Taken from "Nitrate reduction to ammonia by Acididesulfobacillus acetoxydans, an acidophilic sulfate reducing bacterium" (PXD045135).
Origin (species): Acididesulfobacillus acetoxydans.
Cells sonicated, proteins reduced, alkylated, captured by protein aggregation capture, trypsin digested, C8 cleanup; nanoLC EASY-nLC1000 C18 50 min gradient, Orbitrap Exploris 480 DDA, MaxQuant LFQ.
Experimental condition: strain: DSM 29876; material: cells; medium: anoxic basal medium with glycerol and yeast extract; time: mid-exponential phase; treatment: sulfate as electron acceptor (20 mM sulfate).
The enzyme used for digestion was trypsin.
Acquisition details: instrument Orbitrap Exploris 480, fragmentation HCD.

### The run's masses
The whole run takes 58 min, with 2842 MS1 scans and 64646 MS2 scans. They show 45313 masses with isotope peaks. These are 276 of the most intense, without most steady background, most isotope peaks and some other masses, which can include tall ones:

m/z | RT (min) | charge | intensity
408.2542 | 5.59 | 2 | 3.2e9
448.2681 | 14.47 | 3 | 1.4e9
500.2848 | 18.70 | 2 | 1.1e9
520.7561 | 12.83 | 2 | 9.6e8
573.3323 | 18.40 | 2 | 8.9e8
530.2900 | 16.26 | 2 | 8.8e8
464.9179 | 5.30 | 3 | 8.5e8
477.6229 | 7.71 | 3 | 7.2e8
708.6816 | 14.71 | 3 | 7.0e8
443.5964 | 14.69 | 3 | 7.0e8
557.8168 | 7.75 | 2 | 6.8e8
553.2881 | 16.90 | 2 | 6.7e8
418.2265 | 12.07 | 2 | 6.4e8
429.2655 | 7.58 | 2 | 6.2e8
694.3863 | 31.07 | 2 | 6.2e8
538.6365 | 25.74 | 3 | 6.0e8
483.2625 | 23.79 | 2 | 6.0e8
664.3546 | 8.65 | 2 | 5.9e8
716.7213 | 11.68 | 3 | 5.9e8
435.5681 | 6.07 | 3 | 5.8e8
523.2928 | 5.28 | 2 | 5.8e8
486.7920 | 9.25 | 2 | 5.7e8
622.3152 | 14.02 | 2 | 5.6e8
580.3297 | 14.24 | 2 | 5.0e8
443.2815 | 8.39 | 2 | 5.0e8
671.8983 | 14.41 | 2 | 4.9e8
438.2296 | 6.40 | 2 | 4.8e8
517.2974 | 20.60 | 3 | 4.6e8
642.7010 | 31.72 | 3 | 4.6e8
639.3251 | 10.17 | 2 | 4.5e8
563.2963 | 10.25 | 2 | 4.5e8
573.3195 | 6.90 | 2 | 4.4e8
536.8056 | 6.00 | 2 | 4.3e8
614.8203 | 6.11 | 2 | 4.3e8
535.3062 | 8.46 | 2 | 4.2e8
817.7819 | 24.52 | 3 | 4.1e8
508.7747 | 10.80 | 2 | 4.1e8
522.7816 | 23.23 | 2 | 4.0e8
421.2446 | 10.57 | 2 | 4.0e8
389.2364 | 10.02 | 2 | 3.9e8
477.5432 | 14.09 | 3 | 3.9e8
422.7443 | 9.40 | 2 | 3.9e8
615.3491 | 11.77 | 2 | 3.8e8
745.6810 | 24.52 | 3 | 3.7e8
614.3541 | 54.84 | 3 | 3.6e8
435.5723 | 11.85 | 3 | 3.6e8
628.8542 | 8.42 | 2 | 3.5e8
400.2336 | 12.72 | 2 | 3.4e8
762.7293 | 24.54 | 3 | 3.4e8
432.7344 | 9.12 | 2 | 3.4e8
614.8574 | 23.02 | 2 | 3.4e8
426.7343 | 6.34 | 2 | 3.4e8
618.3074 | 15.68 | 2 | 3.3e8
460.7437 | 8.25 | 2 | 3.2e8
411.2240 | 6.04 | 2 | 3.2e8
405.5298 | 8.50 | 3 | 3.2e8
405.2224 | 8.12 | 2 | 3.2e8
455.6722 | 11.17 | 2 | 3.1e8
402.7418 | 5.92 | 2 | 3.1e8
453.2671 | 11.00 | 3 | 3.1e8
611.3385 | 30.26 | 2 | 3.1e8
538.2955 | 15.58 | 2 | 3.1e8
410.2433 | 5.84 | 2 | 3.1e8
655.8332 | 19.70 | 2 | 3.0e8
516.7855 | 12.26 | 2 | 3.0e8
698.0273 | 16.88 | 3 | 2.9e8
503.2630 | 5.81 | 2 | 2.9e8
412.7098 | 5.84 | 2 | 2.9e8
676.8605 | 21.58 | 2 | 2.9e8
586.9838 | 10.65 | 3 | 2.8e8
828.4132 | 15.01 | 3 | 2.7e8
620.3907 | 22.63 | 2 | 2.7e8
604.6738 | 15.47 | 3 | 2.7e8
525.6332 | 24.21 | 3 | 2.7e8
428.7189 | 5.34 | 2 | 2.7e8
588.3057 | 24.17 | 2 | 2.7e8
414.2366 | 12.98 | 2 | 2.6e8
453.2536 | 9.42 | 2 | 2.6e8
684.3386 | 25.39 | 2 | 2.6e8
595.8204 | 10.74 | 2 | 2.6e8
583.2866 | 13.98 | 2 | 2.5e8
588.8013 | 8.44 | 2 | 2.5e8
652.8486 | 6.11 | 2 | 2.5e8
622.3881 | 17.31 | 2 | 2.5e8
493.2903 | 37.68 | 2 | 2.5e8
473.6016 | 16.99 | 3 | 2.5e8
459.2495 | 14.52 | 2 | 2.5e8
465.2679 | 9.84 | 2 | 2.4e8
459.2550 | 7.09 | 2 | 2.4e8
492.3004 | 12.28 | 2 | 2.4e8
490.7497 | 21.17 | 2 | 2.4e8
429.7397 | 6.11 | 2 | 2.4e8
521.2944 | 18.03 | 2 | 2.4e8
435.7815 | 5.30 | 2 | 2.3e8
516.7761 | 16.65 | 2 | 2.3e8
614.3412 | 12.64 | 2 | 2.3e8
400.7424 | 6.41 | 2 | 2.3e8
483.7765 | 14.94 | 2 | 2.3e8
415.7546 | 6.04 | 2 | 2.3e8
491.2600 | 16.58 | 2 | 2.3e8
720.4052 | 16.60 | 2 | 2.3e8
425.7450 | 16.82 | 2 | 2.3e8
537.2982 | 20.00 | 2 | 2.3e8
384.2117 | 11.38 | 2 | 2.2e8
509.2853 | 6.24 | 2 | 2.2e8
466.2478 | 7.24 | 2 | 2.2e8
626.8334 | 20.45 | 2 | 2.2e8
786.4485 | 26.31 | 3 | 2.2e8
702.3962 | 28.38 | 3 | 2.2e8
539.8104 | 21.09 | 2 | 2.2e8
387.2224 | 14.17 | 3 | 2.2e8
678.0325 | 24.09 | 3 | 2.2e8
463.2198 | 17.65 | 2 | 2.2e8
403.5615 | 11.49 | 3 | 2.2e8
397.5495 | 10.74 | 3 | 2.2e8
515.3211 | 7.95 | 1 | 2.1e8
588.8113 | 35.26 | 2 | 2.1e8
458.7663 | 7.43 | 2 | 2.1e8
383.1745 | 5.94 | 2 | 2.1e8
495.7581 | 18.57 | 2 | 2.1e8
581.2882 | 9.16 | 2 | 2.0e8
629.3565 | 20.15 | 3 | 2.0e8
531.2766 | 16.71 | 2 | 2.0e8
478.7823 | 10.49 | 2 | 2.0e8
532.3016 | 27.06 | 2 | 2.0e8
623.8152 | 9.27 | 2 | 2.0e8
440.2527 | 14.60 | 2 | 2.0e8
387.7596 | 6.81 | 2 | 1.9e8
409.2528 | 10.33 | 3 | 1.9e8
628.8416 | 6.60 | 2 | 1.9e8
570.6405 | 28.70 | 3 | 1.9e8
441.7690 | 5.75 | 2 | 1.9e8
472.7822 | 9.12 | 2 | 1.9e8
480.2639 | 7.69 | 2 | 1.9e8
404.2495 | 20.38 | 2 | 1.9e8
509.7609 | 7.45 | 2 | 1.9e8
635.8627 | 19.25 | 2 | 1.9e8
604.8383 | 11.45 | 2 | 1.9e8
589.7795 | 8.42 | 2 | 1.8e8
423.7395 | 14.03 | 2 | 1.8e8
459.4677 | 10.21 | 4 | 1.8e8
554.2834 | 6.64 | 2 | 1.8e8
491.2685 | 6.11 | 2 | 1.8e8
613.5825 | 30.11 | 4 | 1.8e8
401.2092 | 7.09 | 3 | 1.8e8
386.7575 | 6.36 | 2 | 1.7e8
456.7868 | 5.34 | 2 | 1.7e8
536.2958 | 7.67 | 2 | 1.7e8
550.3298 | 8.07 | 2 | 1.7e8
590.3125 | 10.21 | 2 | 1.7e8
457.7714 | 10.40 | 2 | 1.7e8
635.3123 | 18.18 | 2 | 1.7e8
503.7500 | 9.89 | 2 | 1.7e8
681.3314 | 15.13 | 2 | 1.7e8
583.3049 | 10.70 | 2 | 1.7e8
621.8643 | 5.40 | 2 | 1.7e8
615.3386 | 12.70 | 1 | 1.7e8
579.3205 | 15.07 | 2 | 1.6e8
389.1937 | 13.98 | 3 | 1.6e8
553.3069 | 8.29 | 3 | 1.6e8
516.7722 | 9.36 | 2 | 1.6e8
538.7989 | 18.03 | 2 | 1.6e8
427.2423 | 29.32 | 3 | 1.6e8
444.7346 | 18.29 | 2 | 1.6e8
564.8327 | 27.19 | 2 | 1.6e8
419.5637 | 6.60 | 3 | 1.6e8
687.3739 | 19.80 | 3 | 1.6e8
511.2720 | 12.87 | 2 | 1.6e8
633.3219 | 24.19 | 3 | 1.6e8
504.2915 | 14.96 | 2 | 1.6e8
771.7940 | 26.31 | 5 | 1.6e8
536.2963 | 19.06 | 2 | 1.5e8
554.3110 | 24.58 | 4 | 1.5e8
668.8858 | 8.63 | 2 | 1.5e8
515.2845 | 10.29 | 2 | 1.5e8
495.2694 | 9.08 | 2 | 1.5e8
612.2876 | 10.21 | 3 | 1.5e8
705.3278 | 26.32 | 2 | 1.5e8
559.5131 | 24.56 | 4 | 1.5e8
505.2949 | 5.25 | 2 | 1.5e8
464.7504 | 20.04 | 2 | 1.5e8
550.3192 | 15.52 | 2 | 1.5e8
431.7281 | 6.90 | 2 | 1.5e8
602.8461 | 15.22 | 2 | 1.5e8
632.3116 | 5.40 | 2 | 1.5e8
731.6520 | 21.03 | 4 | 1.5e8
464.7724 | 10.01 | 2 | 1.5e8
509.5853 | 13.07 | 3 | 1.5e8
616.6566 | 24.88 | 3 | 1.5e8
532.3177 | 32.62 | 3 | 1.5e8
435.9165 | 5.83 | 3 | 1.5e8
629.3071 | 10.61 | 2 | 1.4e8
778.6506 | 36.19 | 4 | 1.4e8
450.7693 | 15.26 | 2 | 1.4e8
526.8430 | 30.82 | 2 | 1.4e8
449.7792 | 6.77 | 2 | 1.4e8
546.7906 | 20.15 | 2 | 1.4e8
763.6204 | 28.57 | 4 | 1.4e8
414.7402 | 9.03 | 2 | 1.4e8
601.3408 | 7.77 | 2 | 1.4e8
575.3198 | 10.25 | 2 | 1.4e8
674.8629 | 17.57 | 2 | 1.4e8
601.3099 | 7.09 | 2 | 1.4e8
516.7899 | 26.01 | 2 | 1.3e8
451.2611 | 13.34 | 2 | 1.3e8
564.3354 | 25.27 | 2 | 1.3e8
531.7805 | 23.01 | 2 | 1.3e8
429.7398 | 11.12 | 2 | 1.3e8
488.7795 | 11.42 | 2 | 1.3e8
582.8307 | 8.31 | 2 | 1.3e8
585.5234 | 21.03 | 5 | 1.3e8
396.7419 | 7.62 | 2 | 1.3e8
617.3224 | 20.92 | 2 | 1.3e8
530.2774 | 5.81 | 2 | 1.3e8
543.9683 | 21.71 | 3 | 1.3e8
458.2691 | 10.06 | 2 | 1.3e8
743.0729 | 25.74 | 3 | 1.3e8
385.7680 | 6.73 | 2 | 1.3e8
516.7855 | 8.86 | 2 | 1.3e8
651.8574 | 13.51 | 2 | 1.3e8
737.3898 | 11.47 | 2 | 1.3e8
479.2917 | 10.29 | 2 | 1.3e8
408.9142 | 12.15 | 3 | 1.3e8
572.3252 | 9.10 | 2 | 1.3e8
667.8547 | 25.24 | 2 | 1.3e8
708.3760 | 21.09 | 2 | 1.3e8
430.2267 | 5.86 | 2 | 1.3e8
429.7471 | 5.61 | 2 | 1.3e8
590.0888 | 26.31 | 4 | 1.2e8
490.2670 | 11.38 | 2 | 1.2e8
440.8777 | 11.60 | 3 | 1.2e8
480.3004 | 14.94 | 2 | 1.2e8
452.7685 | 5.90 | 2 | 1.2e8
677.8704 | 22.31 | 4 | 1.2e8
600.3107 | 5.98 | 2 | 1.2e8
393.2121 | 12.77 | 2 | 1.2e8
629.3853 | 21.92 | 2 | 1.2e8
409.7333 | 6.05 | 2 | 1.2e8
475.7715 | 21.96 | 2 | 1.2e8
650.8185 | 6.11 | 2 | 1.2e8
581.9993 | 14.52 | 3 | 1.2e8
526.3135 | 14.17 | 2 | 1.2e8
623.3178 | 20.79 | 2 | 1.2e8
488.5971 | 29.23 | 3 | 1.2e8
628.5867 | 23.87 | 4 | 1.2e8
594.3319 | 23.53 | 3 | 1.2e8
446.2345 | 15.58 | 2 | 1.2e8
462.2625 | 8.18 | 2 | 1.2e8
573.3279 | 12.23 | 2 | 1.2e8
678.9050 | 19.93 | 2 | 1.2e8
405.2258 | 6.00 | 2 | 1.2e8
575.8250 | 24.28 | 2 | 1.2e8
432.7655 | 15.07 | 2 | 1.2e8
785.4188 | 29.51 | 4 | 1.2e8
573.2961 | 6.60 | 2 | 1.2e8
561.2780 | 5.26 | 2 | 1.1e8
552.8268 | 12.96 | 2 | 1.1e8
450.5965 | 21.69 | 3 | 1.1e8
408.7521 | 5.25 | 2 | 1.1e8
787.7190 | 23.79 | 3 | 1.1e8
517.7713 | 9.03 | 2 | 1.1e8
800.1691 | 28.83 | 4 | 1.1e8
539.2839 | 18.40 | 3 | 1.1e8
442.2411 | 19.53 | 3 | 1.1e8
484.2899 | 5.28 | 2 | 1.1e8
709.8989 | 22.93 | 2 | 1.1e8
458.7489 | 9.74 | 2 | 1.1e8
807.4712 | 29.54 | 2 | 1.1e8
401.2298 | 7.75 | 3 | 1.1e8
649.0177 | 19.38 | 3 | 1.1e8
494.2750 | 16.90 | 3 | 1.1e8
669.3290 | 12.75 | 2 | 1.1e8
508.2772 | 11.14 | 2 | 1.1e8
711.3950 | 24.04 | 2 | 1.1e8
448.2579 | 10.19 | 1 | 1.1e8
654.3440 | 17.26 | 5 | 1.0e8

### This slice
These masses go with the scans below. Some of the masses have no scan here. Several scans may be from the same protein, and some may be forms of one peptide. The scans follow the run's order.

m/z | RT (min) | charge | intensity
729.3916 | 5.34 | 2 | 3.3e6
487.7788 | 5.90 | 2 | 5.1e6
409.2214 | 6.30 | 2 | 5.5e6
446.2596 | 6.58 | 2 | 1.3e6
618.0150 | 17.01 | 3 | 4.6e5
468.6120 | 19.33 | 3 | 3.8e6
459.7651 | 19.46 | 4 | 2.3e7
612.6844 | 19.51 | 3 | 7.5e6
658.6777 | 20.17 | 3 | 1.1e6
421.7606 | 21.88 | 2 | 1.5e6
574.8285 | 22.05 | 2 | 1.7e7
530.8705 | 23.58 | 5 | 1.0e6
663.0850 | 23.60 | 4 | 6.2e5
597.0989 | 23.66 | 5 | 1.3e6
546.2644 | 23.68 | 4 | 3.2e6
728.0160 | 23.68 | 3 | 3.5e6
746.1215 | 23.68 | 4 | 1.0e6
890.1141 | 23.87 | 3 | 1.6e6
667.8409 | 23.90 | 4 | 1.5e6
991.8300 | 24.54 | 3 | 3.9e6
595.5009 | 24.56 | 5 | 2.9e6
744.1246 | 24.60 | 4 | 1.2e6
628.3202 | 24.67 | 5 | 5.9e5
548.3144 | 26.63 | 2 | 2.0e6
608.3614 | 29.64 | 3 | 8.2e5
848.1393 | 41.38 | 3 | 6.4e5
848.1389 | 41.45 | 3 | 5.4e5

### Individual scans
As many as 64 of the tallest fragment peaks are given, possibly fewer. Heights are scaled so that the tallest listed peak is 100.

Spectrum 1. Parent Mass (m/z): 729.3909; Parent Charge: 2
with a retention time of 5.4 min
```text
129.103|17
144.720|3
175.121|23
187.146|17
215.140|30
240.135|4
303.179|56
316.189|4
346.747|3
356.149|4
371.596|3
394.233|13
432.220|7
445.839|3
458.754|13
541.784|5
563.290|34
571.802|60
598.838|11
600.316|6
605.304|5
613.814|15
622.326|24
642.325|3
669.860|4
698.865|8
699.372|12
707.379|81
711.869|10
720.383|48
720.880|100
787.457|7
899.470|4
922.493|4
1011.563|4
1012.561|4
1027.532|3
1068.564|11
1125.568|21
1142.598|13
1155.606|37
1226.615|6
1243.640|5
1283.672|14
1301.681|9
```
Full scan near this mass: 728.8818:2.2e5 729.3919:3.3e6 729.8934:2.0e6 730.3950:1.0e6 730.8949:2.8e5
What each peak is: y(1)+ +R (175.12), y(2)+ +Q (303.18), y(3)+ +E (432.22), y(6)+ +KAR (787.46), y(6)++ (394.23), y(7)++ +E (458.75), y(9)+ +PE (1142.60), y(9)++ (571.80), y(10)+ +T (1243.64), y(10)++ (622.33), b(2)+ +TL (215.14), b(3)+ +T (316.19), b(10)+ (1155.61), b(11)+ +Q (1283.67), y(7)-NH3+ (899.47), y(8)-H2O+ (1027.53), y(9)-NH3+ (1125.57), y(9)-NH3++ (563.29), y(10)-NH3+ (1226.62), y(10)-NH3++ (613.81), y(11)-H2O++ (669.86), a(2)+ (187.15), precursor-H2O++ (720.38), precursor-NH3++ (720.88), int PEE (356.15)
Best hit: TLTPEEKAREQR
Certainty: firm, 99%

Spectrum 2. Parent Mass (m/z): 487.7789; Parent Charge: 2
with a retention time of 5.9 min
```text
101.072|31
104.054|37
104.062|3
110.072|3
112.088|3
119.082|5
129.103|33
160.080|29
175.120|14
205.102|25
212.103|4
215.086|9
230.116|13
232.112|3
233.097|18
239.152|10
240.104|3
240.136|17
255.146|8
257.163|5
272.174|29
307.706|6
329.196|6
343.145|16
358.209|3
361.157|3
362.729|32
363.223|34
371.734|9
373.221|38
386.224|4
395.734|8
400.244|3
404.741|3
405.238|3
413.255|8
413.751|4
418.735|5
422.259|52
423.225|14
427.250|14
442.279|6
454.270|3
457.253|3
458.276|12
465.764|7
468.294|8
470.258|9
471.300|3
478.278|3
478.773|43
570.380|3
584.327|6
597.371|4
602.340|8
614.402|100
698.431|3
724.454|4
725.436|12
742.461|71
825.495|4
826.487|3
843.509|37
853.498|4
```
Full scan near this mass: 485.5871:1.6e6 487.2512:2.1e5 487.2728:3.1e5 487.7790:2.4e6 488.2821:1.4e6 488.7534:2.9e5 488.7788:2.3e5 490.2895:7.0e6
What each peak is: y(1)+ +R (175.12), y(2)+ +P (272.17), y(3)+ +T (373.22), y(5)+ +KL (614.40), y(5)++ (307.71), y(6)+ +Q (742.46), y(6)++ (371.73), y(7)+ +T (843.51), y(7)++ (422.26), b(2)+ +MT (233.10), b(3)+ +Q (361.16), b(5)+ +KL (602.34), y(2)-NH3+ (255.15), y(4)-H2O+ (468.29), y(5)-NH3+ (597.37), y(6)-H2O+ (724.45), y(6)-NH3+ (725.44), y(6)-H2O++ (362.73), y(6)-NH3++ (363.22), y(7)-H2O+ (825.50), y(7)-NH3+ (826.49), y(7)-H2O++ (413.26), b(2)-H2O+ (215.09), b(3)-H2O+ (343.15), b(5)-H2O+ (584.33), a(2)+ (205.10), precursor-H2O++ (478.77), int TQ-H2O (212.10), int TQ (230.12), int QK (257.16), int TQK (358.21), immonium Q (101.07), immonium M (104.05), immonium R-NH3 (112.09)
Best hit: MTQKLTPR
Certainty: firm, 99%

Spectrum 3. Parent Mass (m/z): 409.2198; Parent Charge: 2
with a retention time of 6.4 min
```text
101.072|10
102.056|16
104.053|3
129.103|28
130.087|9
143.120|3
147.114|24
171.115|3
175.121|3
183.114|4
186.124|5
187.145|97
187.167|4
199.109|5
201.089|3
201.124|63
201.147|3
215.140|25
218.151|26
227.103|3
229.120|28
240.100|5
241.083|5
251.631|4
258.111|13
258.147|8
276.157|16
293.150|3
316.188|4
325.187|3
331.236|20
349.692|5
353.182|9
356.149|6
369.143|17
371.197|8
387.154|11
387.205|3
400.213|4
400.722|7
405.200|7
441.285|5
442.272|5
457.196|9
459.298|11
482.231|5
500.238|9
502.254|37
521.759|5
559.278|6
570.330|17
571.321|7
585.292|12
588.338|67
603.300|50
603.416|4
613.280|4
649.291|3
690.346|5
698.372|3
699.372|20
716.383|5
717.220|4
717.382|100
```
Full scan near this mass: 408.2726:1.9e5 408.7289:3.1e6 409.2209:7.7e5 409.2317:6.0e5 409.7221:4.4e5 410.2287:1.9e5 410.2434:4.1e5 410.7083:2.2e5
Compared with scan 1, this peptide measures about 640.34 Da lighter. Recurring here: scan 1's b(2)+ and b(3)+. Shifted by that mass, divided by the ion's charge: that scan's y(6)+ to 147.11 (y(1)+ here), y(9)+ to 502.25 (y(4)+ here), y(9)++ to 251.63 (y(4)++ here), y(10)+ to 603.30 (y(5)+ here).
What each peak is: y(1)+ +K (147.11), y(2)+ +E (276.16), y(3)+ +E (405.20), y(4)+ +P (502.25), y(4)++ (251.63), y(5)+ +T (603.30), y(6)+ +L (716.38), b(2)+ +TL (215.14), b(3)+ +T (316.19), y(1)-H2O+ (129.10), y(1)-NH3+ (130.09), y(2)-H2O+ (258.15), y(5)-H2O+ (585.29), y(5)-H2O++ (293.15), y(6)-H2O+ (698.37), y(6)-H2O++ (349.69), a(2)+ (187.15), precursor-H2O++ (400.21), int PEE (356.15), int TPEE (457.20), immonium E (102.06)
Best hit: TLTPEEK
Certainty: firm, 99%

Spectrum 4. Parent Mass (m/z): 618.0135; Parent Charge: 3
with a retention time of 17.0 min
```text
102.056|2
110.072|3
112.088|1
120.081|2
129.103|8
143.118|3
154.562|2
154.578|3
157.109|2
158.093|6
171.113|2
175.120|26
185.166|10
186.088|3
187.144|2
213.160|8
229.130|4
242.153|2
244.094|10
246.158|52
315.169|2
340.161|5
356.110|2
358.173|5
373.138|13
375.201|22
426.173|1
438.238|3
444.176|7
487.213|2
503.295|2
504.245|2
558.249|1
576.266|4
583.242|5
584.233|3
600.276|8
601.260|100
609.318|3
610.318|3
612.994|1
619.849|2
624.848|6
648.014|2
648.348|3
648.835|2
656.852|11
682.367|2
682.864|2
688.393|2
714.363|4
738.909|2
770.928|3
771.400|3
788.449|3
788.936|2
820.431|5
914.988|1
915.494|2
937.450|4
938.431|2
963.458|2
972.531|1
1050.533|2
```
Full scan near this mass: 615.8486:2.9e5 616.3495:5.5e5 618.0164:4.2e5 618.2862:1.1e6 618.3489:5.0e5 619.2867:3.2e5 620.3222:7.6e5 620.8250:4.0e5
What each peak is: y(1)+ +R (175.12), y(5)+ (688.39), y(11)++ (656.85), y(12)++ +D (714.36), y(14)++ +VI (820.43), b(2)+ +LV (213.16), y(1)-H2O+ (157.11), y(1)-NH3+ (158.09), y(11)-CH4SO++ (624.85), y(12)-CH4SO++ (682.37), a(2)+ (185.17), immonium E (102.06), immonium R-NH3 (112.09), y(12)-CH4SO++ M+1 (682.86)
Best hit: LVVIDPEGGRQPM[Oxidation]LRR
Certainty: good, 90%

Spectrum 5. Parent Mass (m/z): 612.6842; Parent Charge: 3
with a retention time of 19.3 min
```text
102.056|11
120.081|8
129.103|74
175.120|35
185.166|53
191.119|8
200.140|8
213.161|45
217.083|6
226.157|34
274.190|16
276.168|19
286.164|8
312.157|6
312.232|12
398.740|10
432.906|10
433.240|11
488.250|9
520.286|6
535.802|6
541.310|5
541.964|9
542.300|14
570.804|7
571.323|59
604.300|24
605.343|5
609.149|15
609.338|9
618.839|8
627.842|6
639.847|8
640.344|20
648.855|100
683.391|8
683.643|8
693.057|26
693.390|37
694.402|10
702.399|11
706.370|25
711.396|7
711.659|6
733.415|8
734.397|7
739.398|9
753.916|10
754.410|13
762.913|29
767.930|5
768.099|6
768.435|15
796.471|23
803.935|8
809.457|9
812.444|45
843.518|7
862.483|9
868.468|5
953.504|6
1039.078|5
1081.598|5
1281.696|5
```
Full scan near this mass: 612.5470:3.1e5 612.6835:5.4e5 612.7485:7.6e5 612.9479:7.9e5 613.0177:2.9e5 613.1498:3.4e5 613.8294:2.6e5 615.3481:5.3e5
Compared with scan 4, the neutral mass is about 15.99 Da lighter. Recurring here: that scan's b(2)+ and y(1)+. Moved by the same mass, divided by the ion's charge: scan 4's y(11)++ to 648.86, y(12)++ to 706.37, y(14)++ to 812.44.
What each peak is: y(1)+ +R (175.12), y(9)++ (535.80), y(11)++ +PE (648.86), y(12)++ +D (706.37), y(13)++ +I (762.91), y(14)++ +V (812.44), y(14)+++ (541.96), b(2)+ +LV (213.16), b(3)+ +V (312.23), y(11)-H2O++ (639.85), y(11)-NH3++ (640.34), y(13)-H2O++ (753.92), y(14)-NH3++ (803.94), b(9)-H2O+ (862.48), a(2)+ (185.17), immonium E (102.06), y(14)+++ M+1 (542.30)
Best hit: LVVIDPEGGRQPMLRR
Certainty: good, 90%

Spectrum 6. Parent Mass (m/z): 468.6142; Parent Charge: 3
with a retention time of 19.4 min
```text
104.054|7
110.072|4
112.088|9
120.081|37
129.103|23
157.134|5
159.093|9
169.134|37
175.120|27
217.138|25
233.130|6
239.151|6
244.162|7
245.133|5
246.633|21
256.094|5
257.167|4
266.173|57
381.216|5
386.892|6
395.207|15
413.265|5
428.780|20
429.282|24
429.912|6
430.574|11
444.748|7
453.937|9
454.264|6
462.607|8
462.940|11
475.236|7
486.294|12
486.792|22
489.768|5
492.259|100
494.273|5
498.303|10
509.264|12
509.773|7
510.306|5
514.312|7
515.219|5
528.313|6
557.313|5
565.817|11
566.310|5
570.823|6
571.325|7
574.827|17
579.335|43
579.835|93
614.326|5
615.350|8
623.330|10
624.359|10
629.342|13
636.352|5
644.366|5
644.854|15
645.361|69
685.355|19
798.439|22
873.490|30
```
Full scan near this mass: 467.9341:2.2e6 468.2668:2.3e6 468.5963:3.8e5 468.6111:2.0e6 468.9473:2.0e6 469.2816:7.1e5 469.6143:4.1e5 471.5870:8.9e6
What each peak is: y(1)+ +R (175.12), y(4)++ +TVR (266.17), y(8)++ (510.31), y(9)++ +E (574.83), b(4)+ (498.30), b(7)+ +FLD (873.49), b(10)++ +TVR (615.35), y(3)-NH3+ (413.27), y(4)-NH3+ (514.31), y(4)-H2O++ (257.17), y(5)-NH3+ (629.34), y(9)-H2O++ (565.82), y(9)-NH3++ (566.31), y(10)-NH3++ (644.37), b(2)-NH3+ (239.15), precursor-H2O+++ (462.61), precursor-NH3+++ (462.94), immonium R-NH3 (112.09), immonium F (120.08)
Best hit: VRELFLDTVRR
Certainty: firm, 99%

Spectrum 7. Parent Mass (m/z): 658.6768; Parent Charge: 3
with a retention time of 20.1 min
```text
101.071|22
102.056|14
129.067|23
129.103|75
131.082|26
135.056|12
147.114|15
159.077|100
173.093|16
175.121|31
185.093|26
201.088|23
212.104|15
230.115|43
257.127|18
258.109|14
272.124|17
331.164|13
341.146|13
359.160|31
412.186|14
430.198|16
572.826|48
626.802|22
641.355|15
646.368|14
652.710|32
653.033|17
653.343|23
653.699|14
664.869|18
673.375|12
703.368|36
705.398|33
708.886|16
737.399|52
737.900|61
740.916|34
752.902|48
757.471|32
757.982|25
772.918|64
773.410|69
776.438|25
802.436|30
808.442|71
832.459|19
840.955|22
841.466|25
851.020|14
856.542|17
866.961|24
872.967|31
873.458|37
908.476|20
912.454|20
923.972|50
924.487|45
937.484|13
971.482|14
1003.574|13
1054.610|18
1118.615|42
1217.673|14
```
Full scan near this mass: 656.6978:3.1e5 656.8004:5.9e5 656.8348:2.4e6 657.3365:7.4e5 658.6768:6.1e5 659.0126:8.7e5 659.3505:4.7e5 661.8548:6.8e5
What each peak is: y(1)+ +K (147.11), y(6)+ (757.47), y(7)+ +V (856.54), y(8)+ +M[Oxidation] (1003.57), y(9)+ +D (1118.62), y(10)+ +V (1217.67), y(11)++ +Q (673.38), y(12)++ +A (708.89), y(13)++ +G (737.40), y(14)++ +A (772.92), y(15)++ +A (808.44), y(16)++ +E (872.97), y(17)++ +A (908.48), b(2)+ +TG (159.08), b(3)+ +A (230.12), b(4)+ +E (359.16), b(5)+ +A (430.20), y(1)-H2O+ (129.10), y(9)-CH4SO+ (1054.61), y(13)-CH4SO++ (705.40), y(14)-CH4SO++ (740.92), y(15)-CH4SO++ (776.44), y(16)-CH4SO++ (840.96), b(3)-H2O+ (212.10), b(4)-H2O+ (341.15), b(5)-H2O+ (412.19), a(2)+ (131.08), a(4)+ (331.16), int GAQ (257.13), int GAE (258.11), int AEA (272.12), immonium Q (101.07), immonium E (102.06), y(13)++ M+1 (737.90)
Best hit: TGAEAAGAQVDM[Oxidation]VNLNRLK
Certainty: firm, 99%

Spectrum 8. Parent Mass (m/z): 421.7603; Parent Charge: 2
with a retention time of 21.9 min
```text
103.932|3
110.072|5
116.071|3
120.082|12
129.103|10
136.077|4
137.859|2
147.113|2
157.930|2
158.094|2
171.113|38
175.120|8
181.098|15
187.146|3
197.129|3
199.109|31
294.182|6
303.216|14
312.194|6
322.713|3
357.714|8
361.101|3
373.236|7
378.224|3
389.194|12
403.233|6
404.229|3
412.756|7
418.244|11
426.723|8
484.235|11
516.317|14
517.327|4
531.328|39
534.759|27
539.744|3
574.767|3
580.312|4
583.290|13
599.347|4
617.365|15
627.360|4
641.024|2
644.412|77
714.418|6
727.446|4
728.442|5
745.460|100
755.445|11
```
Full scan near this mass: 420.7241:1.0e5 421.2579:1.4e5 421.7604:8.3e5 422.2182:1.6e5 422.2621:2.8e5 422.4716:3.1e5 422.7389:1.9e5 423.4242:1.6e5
What each peak is: y(1)+ +K (147.11), y(2)+ +R (303.22), y(3)+ +D (418.24), y(4)+ +L (531.33), y(5)+ +L (644.41), y(5)++ (322.71), y(6)+ +T (745.46), y(6)++ (373.24), b(2)+ +PT (199.11), b(3)+ +L (312.19), y(1)-H2O+ (129.10), y(6)-H2O+ (727.45), b(2)-H2O+ (181.10), b(3)-H2O+ (294.18), a(2)+ (171.11), precursor-H2O++ (412.76)
Best hit: PTLLDRK
Certainty: firm, 99%

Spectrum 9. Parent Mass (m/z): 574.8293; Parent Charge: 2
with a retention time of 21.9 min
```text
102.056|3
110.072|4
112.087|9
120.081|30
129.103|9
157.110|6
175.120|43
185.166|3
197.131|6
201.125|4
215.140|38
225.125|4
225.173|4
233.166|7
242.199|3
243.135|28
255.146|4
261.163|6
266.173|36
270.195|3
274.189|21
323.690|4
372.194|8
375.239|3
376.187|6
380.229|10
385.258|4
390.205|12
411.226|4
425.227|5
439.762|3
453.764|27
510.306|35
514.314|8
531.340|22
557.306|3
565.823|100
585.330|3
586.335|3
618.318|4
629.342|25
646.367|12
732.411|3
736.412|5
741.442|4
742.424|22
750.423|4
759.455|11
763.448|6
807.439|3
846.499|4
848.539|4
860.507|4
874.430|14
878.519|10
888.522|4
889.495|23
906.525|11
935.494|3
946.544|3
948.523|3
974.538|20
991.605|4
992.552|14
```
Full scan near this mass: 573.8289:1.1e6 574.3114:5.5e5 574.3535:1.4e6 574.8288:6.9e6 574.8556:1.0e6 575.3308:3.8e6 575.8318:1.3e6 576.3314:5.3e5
Relative to scan 6, this peptide measures about 255.18 Da lighter. Shared peaks include that scan's y(1)+, y(4)++ and y(8)++. Moved by the same mass: scan 6's b(7)+ to 618.32 (b(5)+ here).
What each peak is: y(1)+ +R (175.12), y(4)+ +TVR (531.34), y(4)++ (266.17), y(5)+ +D (646.37), y(5)++ (323.69), y(6)+ +L (759.46), y(6)++ (380.23), y(7)+ +F (906.53), y(7)++ (453.76), y(8)++ +L (510.31), b(2)+ +EL (243.14), b(3)+ +F (390.21), b(5)+ +LD (618.32), b(8)+ +TVR (974.54), y(1)-H2O+ (157.11), y(4)-NH3+ (514.31), y(5)-NH3+ (629.34), y(6)-H2O+ (741.44), y(6)-NH3+ (742.42), y(7)-NH3+ (889.50), b(2)-H2O+ (225.13), b(3)-H2O+ (372.19), a(1)+ (102.06), a(2)+ (215.14), a(8)+ (946.54), precursor-H2O++ (565.82), int TV (201.13), int LF-CO (233.17), int LF (261.16), int FLD (376.19), immonium R-NH3 (112.09), immonium F (120.08)
Best hit: ELFLDTVRR
Certainty: firm, 99%
Probably co-isolated: RLPPGLELPR, 2+, precursor 574.35. Ions: b(2)+ (270.20), y(3)+ (385.26), b(7)+ (763.45), y(8)+ (878.52), y(9)+ (991.61)

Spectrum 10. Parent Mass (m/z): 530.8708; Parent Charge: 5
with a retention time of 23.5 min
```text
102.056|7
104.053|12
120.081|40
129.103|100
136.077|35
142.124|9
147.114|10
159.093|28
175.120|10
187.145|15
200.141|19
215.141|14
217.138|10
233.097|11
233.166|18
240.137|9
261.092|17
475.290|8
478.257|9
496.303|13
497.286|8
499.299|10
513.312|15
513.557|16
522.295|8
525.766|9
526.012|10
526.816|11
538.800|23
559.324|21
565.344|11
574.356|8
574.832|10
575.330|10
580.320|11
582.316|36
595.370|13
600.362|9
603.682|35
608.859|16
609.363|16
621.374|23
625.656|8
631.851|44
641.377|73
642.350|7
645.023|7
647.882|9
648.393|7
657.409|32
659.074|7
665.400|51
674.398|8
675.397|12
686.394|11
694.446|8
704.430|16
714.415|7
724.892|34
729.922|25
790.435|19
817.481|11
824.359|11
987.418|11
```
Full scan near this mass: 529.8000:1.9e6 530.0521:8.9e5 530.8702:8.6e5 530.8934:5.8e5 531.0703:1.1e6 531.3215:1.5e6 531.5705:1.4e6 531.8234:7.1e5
What each peak is: y(1)+ +R (175.12), y(9)++ (538.80), y(10)++ +S (582.32), y(11)++ +V (631.85), y(12)++ +W (724.89), b(2)+ +LT (215.14), a(2)+ (187.15), immonium E (102.06), immonium F (120.08), immonium Y (136.08), immonium W (159.09)
Best hit: LTPRGPDDEGYWVSPHVAFGHRR at M+1
Certainty: good, 90%

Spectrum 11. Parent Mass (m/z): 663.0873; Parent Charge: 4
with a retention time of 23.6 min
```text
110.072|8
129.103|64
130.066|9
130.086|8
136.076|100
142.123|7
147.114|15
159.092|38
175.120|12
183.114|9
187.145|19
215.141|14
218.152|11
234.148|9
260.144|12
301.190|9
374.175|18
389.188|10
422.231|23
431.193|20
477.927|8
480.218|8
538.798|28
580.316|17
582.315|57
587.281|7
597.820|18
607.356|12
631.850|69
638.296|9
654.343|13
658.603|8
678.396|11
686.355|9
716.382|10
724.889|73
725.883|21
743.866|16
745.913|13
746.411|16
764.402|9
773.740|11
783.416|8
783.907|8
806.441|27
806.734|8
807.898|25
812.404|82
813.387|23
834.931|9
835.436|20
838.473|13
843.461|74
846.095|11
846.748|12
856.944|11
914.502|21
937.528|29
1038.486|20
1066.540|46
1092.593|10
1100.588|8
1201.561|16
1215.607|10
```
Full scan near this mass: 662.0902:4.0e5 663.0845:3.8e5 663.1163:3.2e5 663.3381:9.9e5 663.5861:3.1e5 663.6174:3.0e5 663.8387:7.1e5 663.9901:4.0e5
What each peak is: y(1)+ +R (175.12), y(9)++ (538.80), y(10)++ +S (582.32), y(11)++ +V (631.85), y(12)++ +W (724.89), y(14)++ +GY (834.93), y(21)+++ (812.40), y(22)+++ +T (846.10), b(2)+ +LT (215.14), b(10)+ (1038.49), b(11)+ +Y (1201.56), b(13)++ +WV (743.87), y(12)-NH3++ (716.38), a(2)+ (187.15), int PRGPDD (638.30), immonium H (110.07), immonium Y (136.08), immonium W (159.09)
Best hit: LTPRGPDDEGYWVSPHVAFGHRR
Certainty: good, 90%

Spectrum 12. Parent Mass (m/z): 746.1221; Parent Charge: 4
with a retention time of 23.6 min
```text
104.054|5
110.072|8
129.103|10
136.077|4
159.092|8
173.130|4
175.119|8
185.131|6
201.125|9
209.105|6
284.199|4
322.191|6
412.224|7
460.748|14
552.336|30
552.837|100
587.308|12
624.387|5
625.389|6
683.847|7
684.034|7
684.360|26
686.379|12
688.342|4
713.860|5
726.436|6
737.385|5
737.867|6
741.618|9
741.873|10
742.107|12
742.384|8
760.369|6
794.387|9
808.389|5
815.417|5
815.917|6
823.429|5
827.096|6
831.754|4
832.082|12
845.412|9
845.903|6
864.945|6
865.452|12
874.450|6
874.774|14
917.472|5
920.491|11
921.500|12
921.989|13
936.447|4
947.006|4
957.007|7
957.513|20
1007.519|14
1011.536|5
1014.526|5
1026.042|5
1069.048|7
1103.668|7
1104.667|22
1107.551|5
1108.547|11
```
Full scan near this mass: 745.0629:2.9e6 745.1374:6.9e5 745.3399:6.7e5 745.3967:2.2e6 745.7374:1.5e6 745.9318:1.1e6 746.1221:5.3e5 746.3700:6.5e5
What each peak is: y(1)+ +R (175.12), y(5)+ (587.31), y(6)+ +V (686.38), y(7)+ +H (823.43), y(7)++ (412.22), y(8)+ +P (920.49), y(8)++ (460.75), y(9)+ +S (1007.52), y(20)+++ (760.37), y(22)+++ +LT (831.75), y(23)+++ +K (874.45), b(15)++ (845.41), b(25)+++ (936.45), precursor-H2O++++ (741.62), precursor-NH3++++ (741.87), immonium M (104.05), immonium H (110.07), immonium Y (136.08), immonium W (159.09), y(22)+++ M+1 (832.08), y(8)+ M+1 (921.50)
Best hit: MTQKLTPRGPDDEGYWVSPHVAFGHR
Certainty: good, 90%

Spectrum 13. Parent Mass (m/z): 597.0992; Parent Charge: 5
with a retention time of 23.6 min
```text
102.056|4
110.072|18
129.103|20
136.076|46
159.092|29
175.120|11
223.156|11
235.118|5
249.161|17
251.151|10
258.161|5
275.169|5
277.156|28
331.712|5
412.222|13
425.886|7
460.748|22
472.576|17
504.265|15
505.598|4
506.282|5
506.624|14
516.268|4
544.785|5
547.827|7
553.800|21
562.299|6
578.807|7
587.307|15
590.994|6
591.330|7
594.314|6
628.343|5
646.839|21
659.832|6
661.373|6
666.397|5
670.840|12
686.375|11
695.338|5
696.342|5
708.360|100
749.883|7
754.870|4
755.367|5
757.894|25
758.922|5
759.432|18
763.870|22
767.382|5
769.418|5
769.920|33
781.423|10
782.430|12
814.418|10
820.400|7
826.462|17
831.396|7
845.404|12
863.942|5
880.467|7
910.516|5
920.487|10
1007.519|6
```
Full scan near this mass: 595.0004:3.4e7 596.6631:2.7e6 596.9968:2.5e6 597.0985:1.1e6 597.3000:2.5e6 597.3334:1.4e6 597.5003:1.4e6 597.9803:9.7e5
Same neutral mass as scan 12, in a different charge state and at about the same time. The peaks in common include that scan's b(15)++, y(1)+, y(5)+, y(6)+, y(7)++, y(8)+, y(8)++ and y(9)+.
What each peak is: y(1)+ +R (175.12), y(4)+ +FGH (516.27), y(5)+ +A (587.31), y(6)+ +V (686.38), y(7)++ +H (412.22), y(8)+ +P (920.49), y(8)++ (460.75), y(9)+ +S (1007.52), y(9)++ (504.27), y(10)++ +V (553.80), y(11)++ +W (646.84), b(12)++ (670.84), b(14)++ +EG (763.87), b(15)++ +Y (845.40), b(7)-H2O+ (782.43), b(14)-H2O++ (754.87), immonium E (102.06), immonium H (110.07), immonium Y (136.08), immonium W (159.09), b(14)-H2O++ M+1 (755.37)
Best hit: MTQKLTPRGPDDEGYWVSPHVAFGHR
Certainty: good, 90%

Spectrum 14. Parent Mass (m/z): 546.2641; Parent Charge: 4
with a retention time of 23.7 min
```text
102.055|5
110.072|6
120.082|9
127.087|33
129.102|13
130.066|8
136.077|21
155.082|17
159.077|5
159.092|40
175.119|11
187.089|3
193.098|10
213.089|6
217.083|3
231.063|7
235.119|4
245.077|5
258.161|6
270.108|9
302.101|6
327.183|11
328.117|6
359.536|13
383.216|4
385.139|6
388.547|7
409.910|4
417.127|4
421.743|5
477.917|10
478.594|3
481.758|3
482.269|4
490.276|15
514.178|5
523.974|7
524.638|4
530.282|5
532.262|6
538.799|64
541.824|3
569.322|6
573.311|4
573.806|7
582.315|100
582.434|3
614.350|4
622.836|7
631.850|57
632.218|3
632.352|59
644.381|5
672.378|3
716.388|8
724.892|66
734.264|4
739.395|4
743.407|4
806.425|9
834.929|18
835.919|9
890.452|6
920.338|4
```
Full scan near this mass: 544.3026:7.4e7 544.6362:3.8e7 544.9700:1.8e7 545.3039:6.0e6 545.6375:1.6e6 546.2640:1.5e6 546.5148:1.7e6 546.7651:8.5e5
Compared with scan 11, the neutral mass is about 467.29 Da lighter. Shared peaks include scan 11's y(1)+, y(9)++, y(10)++, y(11)++, y(12)++ and y(14)++. Moved by the same mass: scan 11's b(11)+ to 734.26 (b(7)+ here).
What each peak is: y(1)+ +R (175.12), y(5)+ (672.38), y(6)+ +A (743.41), y(7)++ +V (421.74), y(8)++ +H (490.28), y(8)+++ (327.18), y(9)++ +P (538.80), y(9)+++ (359.54), y(10)++ +S (582.32), y(10)+++ (388.55), y(11)++ +V (631.85), y(12)++ +W (724.89), y(13)++ +Y (806.43), y(14)++ +G (834.93), b(2)+ +GP (155.08), b(3)+ +D (270.11), b(4)+ +D (385.14), b(5)+ +E (514.18), b(7)+ +GY (734.26), b(8)+ +W (920.34), y(8)-NH3++ (481.76), y(9)-NH3++ (530.28), y(10)-H2O++ (573.31), y(10)-NH3++ (573.81), y(11)-H2O++ (622.84), y(15)-H2O++ (890.45), a(2)+ (127.09), int PD (213.09), int DE-CO (217.08), int DD (231.06), int PH (235.12), int DE (245.08), int DEG (302.10), int PDD (328.12), int DDEG (417.13), immonium E (102.06), immonium H (110.07), immonium F (120.08), immonium Y (136.08), immonium W (159.09), y(11)++ M+1 (632.35)
Best hit: GPDDEGYWVSPHVAFGHRR
Certainty: firm, 99%

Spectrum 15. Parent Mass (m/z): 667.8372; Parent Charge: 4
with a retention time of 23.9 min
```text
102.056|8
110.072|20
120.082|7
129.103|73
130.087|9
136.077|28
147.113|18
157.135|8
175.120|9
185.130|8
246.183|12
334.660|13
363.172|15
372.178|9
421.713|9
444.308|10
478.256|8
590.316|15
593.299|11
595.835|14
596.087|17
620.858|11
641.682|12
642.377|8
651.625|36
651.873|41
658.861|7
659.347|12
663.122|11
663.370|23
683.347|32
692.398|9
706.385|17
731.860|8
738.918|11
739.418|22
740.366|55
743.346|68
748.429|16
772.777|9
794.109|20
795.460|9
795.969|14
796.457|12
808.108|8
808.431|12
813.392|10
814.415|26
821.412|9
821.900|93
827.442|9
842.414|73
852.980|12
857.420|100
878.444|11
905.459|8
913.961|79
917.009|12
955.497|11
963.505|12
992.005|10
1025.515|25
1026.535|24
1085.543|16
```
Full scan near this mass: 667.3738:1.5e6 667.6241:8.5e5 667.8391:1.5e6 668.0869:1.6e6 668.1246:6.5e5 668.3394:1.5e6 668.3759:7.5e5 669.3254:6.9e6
What each peak is: y(1)+ +R (175.12), y(3)+ +LR (444.31), y(9)++ (590.32), y(11)++ +GE (683.35), y(12)++ +N (740.37), y(13)++ +Y (821.90), y(14)++ +A (857.42), y(15)++ +L (913.96), y(16)++ +V (963.51), y(17)++ +G (992.01), b(7)+ (743.35), b(7)++ (372.18), b(8)+ +V (842.41), b(8)++ (421.71), b(9)+ +L (955.50), b(9)++ (478.26), b(10)+ +A (1026.54), y(12)-NH3++ (731.86), y(13)-NH3++ (813.39), y(15)-NH3++ (905.46), b(6)-H2O++ (334.66), b(7)-H2O++ (363.17), int LA-CO (157.14), int LA (185.13), immonium E (102.06), immonium Y (136.08)
Best hit: RQGENTGVLAYNGELYNTEDLRR
Certainty: good, 90%

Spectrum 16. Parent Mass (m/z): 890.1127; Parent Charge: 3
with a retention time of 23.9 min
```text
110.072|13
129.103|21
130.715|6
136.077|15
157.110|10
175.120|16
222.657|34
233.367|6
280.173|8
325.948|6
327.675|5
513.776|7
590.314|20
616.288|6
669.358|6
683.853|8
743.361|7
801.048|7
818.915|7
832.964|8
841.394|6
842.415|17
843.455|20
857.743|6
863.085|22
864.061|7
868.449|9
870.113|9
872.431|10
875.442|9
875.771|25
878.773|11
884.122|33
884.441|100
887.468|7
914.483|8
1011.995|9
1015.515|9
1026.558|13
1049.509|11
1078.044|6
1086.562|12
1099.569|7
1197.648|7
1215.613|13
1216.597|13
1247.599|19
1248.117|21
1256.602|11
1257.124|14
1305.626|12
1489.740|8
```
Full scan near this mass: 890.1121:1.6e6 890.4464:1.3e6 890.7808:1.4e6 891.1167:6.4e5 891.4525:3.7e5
The same neutral mass as scan 15, at another charge and at about the same time. The peaks in common include scan 15's b(7)+, b(8)+, b(10)+, y(1)+ and y(9)++.
What each peak is: y(1)+ +R (175.12), y(3)++ +LR (222.66), y(4)++ +D (280.17), y(9)++ (590.31), y(19)++ (1099.57), y(22)++ +QGE (1256.60), b(7)+ (743.36), b(8)+ +V (842.42), b(10)+ +LA (1026.56), b(10)++ (513.78), b(14)+ (1489.74), b(22)++ (1247.60), y(1)-H2O+ (157.11), y(8)-NH3+ (1049.51), y(22)-NH3++ (1248.12), precursor-H2O+++ (884.12), precursor-NH3+++ (884.44), immonium Y (136.08)
Best hit: RQGENTGVLAYNGELYNTEDLRR
Certainty: good, 90%

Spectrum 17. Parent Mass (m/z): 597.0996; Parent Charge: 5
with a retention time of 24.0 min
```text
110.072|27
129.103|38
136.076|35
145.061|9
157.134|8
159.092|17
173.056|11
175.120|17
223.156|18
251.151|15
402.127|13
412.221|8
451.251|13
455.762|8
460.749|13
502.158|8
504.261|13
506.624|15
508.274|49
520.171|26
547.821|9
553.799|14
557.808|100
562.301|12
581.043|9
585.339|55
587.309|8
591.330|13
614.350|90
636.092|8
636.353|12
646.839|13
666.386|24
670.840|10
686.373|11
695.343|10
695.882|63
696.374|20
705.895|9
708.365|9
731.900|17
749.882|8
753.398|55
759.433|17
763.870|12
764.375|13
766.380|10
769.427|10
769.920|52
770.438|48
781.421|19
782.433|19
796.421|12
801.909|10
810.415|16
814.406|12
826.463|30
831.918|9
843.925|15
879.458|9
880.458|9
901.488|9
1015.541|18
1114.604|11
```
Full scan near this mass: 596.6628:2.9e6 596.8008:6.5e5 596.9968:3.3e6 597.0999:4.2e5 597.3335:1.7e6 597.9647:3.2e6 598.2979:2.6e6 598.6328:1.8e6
Same precursor as scan 13 and at about the same time. Recurring here: scan 13's y(1)+, y(5)+, y(6)+, y(7)++, y(8)++, y(9)++, y(10)++ and y(11)++.
What each peak is: y(1)+ +R (175.12), y(5)+ (587.31), y(6)+ +V (686.37), y(7)++ +H (412.22), y(8)++ +P (460.75), y(9)++ +S (504.26), y(10)++ +V (553.80), y(11)++ +W (646.84), b(12)++ (670.84), b(14)++ +EG (763.87), b(7)-H2O+ (782.43), immonium H (110.07), immonium Y (136.08), immonium W (159.09), b(14)++ M+1 (764.38)
Best hit: MTQKLTPRGPDDEGYWVSPHVAFGHR
Certainty: good, 90%
Probably co-isolated: HIEVTDALKDYVTKR, 3+, precursor 596.66. Ions: b(2)+ (251.15), b(6)+ (695.34), b(7)+ (766.38), y(6)+ (781.42), b(8)+ (879.46)

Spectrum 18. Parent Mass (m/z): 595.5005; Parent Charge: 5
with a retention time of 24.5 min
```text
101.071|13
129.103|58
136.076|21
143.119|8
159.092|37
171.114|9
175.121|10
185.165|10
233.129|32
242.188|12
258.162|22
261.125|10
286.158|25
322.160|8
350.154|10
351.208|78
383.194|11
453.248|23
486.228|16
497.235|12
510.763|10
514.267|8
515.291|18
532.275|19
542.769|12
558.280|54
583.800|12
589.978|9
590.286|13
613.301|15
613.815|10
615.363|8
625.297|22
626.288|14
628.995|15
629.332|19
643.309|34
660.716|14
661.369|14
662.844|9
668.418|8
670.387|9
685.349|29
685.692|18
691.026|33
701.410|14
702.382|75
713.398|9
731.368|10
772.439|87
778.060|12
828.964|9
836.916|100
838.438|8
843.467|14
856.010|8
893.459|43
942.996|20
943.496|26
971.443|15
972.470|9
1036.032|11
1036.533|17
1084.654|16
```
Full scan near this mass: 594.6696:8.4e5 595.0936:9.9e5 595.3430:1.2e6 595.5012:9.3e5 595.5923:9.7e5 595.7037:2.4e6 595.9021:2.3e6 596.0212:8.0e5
What each peak is: y(1)+ +R (175.12), y(6)+ (702.38), y(10)++ (613.30), y(11)++ +V (662.84), y(12)++ +H (731.37), y(14)++ +PN (836.92), y(14)+++ (558.28), y(15)++ +L (893.46), y(16)++ +V (943.00), y(16)+++ (629.00), y(17)++ +W (1036.03), y(17)+++ (691.03), b(6)+ (643.31), y(6)-NH3+ (685.35), b(4)-NH3+ (383.19), b(5)-H2O+ (497.24), b(6)-H2O+ (625.30), b(6)-NH3+ (626.29), a(1)+ (101.07), int GL-CO (143.12), int GL (171.11), int PY-CO (233.13), int WV-CO (258.16), int PY (261.13), int WV (286.16), int YW-CO (322.16), int YW (350.15), immonium Y (136.08), immonium W (159.09), y(16)+++ M+1 (629.33), y(16)++ M+1 (943.50), y(17)++ M+1 (1036.53)
Best hit: QGLTDQPYWVLPNHVHRDDPETTVR
Certainty: good, 90%

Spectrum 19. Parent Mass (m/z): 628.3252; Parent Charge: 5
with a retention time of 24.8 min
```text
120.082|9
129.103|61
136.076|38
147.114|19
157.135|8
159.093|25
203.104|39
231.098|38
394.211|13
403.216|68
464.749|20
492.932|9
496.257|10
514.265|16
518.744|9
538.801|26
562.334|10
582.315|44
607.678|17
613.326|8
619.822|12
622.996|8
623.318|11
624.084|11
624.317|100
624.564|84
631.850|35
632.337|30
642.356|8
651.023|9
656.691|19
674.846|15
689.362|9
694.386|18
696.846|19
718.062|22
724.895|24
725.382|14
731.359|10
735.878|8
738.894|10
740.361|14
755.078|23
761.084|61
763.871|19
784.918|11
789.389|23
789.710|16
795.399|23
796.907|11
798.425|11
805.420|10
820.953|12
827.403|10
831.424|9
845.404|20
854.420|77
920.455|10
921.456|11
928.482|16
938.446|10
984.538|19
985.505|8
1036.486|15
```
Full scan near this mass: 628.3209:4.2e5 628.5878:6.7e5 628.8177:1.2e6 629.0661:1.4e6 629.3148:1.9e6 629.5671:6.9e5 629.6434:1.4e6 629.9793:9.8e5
Compared with scan 17, this peptide measures about 156.13 Da heavier. The peaks in common include scan 17's b(14)++. Moved by the same mass, divided by the ion's charge: that scan's y(8)++ to 538.80 (y(9)++ here), y(9)++ to 582.32 (y(10)++ here), y(10)++ to 631.85 (y(11)++ here), y(11)++ to 724.90 (y(12)++ here).
What each peak is: y(9)++ (538.80), y(10)++ +S (582.32), y(11)++ +V (631.85), y(12)++ +W (724.90), b(11)++ (613.33), b(14)++ +DEG (763.87), b(15)++ +Y (845.40), b(16)++ +W (938.45), immonium F (120.08), immonium Y (136.08), immonium W (159.09)
Best hit: MTQKLTPRGPDDEGYWVSPHVAFGHRR
Certainty: tentative, 60%
Alternative assignments: another sequence or form (tentative, 40%)

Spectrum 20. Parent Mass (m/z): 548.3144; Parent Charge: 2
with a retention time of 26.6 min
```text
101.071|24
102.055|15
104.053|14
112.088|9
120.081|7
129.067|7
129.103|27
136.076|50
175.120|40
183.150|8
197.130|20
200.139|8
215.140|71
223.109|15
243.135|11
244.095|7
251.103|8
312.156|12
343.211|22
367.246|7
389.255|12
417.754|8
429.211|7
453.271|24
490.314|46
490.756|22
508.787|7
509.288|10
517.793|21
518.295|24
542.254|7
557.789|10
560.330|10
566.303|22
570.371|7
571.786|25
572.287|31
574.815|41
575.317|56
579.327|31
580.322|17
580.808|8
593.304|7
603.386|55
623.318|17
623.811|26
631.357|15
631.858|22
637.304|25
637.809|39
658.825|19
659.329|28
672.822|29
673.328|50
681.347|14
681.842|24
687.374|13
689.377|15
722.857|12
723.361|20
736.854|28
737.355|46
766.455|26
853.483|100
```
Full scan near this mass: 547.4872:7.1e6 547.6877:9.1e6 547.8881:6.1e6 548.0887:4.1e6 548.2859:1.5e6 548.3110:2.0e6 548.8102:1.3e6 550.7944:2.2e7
What each peak is: y(1)+ +R (175.12), y(3)+ +LT (389.26), y(5)+ +LT (603.39), y(6)+ +Y (766.46), y(7)+ +S (853.48), b(2)+ +EI (243.14), b(3)-H2O+ (312.16), a(1)+ (102.06), a(2)+ (215.14), immonium R-NH3 (112.09), immonium Y (136.08)
Best hit: EISYLTLTR
Certainty: good, 90%

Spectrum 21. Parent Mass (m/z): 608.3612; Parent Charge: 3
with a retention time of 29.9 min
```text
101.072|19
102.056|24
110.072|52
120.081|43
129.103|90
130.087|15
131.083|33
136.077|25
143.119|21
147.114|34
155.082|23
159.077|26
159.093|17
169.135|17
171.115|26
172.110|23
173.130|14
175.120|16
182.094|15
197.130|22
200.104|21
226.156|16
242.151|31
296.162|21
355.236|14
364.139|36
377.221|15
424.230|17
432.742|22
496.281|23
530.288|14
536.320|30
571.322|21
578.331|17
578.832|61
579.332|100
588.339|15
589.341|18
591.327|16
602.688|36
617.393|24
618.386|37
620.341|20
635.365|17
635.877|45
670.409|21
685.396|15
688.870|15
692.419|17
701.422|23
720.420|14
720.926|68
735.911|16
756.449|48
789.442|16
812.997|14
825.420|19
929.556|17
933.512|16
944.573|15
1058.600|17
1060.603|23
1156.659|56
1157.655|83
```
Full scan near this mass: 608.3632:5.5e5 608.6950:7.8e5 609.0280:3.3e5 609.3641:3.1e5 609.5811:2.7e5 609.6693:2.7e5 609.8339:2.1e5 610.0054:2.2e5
What each peak is: y(1)+ +K (147.11), y(4)+ +WRK (617.39), y(7)+ +DVL (944.57), y(9)+ +PD (1156.66), y(9)++ (578.83), y(10)++ +L (635.37), y(12)++ +GL (720.42), b(2)+ +QA (200.10), y(1)-H2O+ (129.10), y(1)-NH3+ (130.09), b(2)-H2O+ (182.09), b(3)-NH3+ (296.16), b(6)-H2O+ (536.32), a(1)+ (101.07), a(2)+ (172.11), precursor-NH3+++ (602.69), int LAG (242.15), int LAGL (355.24), immonium W (159.09)
Best hit: QALAGLLPDDVLWRKK
Certainty: good, 90%

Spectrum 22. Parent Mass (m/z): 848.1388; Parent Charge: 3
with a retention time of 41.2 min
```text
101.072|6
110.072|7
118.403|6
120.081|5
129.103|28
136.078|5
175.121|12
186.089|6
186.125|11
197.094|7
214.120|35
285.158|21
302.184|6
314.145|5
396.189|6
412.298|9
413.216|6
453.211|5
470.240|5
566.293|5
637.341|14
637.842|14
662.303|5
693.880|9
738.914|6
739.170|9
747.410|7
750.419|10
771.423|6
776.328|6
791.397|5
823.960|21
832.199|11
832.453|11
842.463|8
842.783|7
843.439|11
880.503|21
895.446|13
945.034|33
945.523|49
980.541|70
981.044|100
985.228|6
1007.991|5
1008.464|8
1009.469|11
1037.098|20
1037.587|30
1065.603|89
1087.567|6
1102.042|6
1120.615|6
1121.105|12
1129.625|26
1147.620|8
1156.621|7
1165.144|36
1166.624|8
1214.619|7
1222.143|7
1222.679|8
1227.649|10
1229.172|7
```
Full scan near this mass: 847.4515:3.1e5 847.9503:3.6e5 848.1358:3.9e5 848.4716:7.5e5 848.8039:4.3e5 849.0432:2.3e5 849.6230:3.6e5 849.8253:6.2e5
What each peak is: y(1)+ +R (175.12), y(5)+ (637.34), y(7)+ +PG (791.40), y(13)++ (693.88), y(14)++ +L (750.42), y(15)++ +F (823.96), y(16)++ +I (880.50), y(17)++ +E (945.03), y(18)++ +A (980.54), y(19)++ +L (1037.10), y(20)++ +G (1065.60), y(21)++ +Q (1129.63), y(22)++ +A (1165.14), y(23)++ +N (1222.14), b(2)+ +VN (214.12), b(3)+ +A (285.16), b(4)+ +Q (413.22), b(5)+ +G (470.24), b(11)+ (1156.62), y(21)-H2O++ (1120.62), y(21)-NH3++ (1121.11), b(2)-NH3+ (197.09), b(4)-NH3+ (396.19), b(5)-NH3+ (453.21), b(6)-NH3+ (566.29), a(2)+ (186.13), precursor-NH3+++ (842.46), int NA (186.09), int NAQ (314.15), immonium Q (101.07), immonium F (120.08), immonium Y (136.08), y(18)++ M+1 (981.04)
Best hit: VNAQGLAEIFLIGPARTPGEGIYR
Certainty: firm, 99%

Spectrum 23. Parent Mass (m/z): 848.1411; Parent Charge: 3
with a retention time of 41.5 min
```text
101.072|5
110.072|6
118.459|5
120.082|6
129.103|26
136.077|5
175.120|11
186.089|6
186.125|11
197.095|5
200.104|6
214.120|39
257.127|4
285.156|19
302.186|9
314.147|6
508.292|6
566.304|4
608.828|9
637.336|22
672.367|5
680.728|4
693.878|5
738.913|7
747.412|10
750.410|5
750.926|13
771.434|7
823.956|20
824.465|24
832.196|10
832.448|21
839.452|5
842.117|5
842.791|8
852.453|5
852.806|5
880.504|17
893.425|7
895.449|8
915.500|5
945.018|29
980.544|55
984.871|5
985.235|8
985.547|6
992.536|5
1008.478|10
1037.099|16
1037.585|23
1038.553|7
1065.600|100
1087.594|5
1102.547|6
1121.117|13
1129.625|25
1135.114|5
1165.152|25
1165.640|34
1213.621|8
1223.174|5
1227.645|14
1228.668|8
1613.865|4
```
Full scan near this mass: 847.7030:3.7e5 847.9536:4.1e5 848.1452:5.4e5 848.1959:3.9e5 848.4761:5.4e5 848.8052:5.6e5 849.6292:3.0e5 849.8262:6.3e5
Same precursor as scan 22 and at about the same time. Shared peaks include scan 22's y(15)++, y(16)++, y(17)++, y(18)++, y(19)++, y(20)++, y(21)++ and y(22)++.
What each peak is: y(1)+ +R (175.12), y(4)+ +GIY (508.29), y(5)+ +E (637.34), y(11)++ (608.83), y(13)++ +IG (693.88), y(14)++ +L (750.41), y(15)++ +F (823.96), y(16)++ +I (880.50), y(17)++ +E (945.02), y(18)++ +A (980.54), y(19)++ +L (1037.10), y(20)++ +G (1065.60), y(21)++ +Q (1129.63), y(22)++ +A (1165.15), b(2)+ +VN (214.12), b(3)+ +A (285.16), y(10)-NH3+ (1102.55), y(21)-NH3++ (1121.12), b(2)-NH3+ (197.10), b(6)-NH3+ (566.30), a(2)+ (186.13), precursor-H2O+++ (842.12), int NA (186.09), int AQ (200.10), int AQG (257.13), int NAQ (314.15), immonium Q (101.07), immonium F (120.08), immonium Y (136.08), y(15)++ M+1 (824.47)
Best hit: VNAQGLAEIFLIGPARTPGEGIYR
Certainty: firm, 99%

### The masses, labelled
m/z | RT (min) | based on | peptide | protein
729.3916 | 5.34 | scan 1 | TLTPEEKAREQR | asparagine synthase (glutamine-hydrolyzing) (A0A8S0WZ31)
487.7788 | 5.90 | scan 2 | MTQKLTPR | asparagine synthase (glutamine-hydrolyzing) (A0A8S0WZ31)
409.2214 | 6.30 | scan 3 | TLTPEEK | asparagine synthase (glutamine-hydrolyzing) (A0A8S0WZ31)
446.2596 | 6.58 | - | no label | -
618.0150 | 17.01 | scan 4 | LVVIDPEGGRQPM[Oxidation]LRR | asparagine synthase (glutamine-hydrolyzing) (A0A8S0WZ31)
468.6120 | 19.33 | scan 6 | VRELFLDTVRR | asparagine synthase (glutamine-hydrolyzing) (A0A8S0WZ31)
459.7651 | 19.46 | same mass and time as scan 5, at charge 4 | LVVIDPEGGRQPMLRR | asparagine synthase (glutamine-hydrolyzing) (A0A8S0WZ31)
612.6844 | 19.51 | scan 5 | LVVIDPEGGRQPMLRR | asparagine synthase (glutamine-hydrolyzing) (A0A8S0WZ31)
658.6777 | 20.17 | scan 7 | TGAEAAGAQVDM[Oxidation]VNLNRLK | NADPH-dependent FMN reductase (A0A8S0W6Y0)
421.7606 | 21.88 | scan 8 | PTLLDRK | asparagine synthase (glutamine-hydrolyzing) (A0A8S0WZ31)
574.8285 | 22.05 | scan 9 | ELFLDTVRR | asparagine synthase (glutamine-hydrolyzing) (A0A8S0WZ31)
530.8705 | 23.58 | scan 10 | LTPRGPDDEGYWVSPHVAFGHRR at M+1 | asparagine synthase (glutamine-hydrolyzing) (A0A8S0WZ31)
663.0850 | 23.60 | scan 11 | LTPRGPDDEGYWVSPHVAFGHRR | asparagine synthase (glutamine-hydrolyzing) (A0A8S0WZ31)
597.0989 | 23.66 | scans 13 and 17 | MTQKLTPRGPDDEGYWVSPHVAFGHR | asparagine synthase (glutamine-hydrolyzing) (A0A8S0WZ31)
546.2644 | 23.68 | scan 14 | GPDDEGYWVSPHVAFGHRR | asparagine synthase (glutamine-hydrolyzing) (A0A8S0WZ31)
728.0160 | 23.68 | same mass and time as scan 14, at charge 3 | GPDDEGYWVSPHVAFGHRR | asparagine synthase (glutamine-hydrolyzing) (A0A8S0WZ31)
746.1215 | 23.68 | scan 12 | MTQKLTPRGPDDEGYWVSPHVAFGHR | asparagine synthase (glutamine-hydrolyzing) (A0A8S0WZ31)
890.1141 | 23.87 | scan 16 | RQGENTGVLAYNGELYNTEDLRR | asparagine synthase (glutamine-hydrolyzing) (A0A8S0WZ31)
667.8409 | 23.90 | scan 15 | RQGENTGVLAYNGELYNTEDLRR | asparagine synthase (glutamine-hydrolyzing) (A0A8S0WZ31)
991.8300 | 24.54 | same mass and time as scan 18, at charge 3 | QGLTDQPYWVLPNHVHRDDPETTVR | asparagine synthase (glutamine-hydrolyzing) (A0A8S0WZ31)
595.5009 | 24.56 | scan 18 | QGLTDQPYWVLPNHVHRDDPETTVR | asparagine synthase (glutamine-hydrolyzing) (A0A8S0WZ31)
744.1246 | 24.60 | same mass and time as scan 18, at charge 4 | QGLTDQPYWVLPNHVHRDDPETTVR | asparagine synthase (glutamine-hydrolyzing) (A0A8S0WZ31)
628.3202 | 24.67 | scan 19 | MTQKLTPRGPDDEGYWVSPHVAFGHRR (uncertain) | asparagine synthase (glutamine-hydrolyzing) (A0A8S0WZ31), if the peptide is right
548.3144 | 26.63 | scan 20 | EISYLTLTR | asparagine synthase (glutamine-hydrolyzing) (A0A8S0WZ31)
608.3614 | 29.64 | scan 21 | QALAGLLPDDVLWRKK | asparagine synthase (glutamine-hydrolyzing) (A0A8S0WZ31)
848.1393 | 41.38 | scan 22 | VNAQGLAEIFLIGPARTPGEGIYR | asparagine synthase (glutamine-hydrolyzing) (A0A8S0WZ31)
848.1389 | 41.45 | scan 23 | VNAQGLAEIFLIGPARTPGEGIYR | asparagine synthase (glutamine-hydrolyzing) (A0A8S0WZ31)

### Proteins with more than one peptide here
- Scans 1, 2, 3, 4, 5, 6, 8, 9, 10, 11, 12, 13, 14, 15, 16, 17, 18, 20, 21, 22 and 23: 15 peptides of asparagine synthase (glutamine-hydrolyzing) (DEACI_2460, A0A8S0WZ31). These scans cover residues 24-88, 177-200, 216-240, 242-252, 450-461, 464-472, 475-481 and 525-540 of its 624 residues. Scan 19 may belong here too.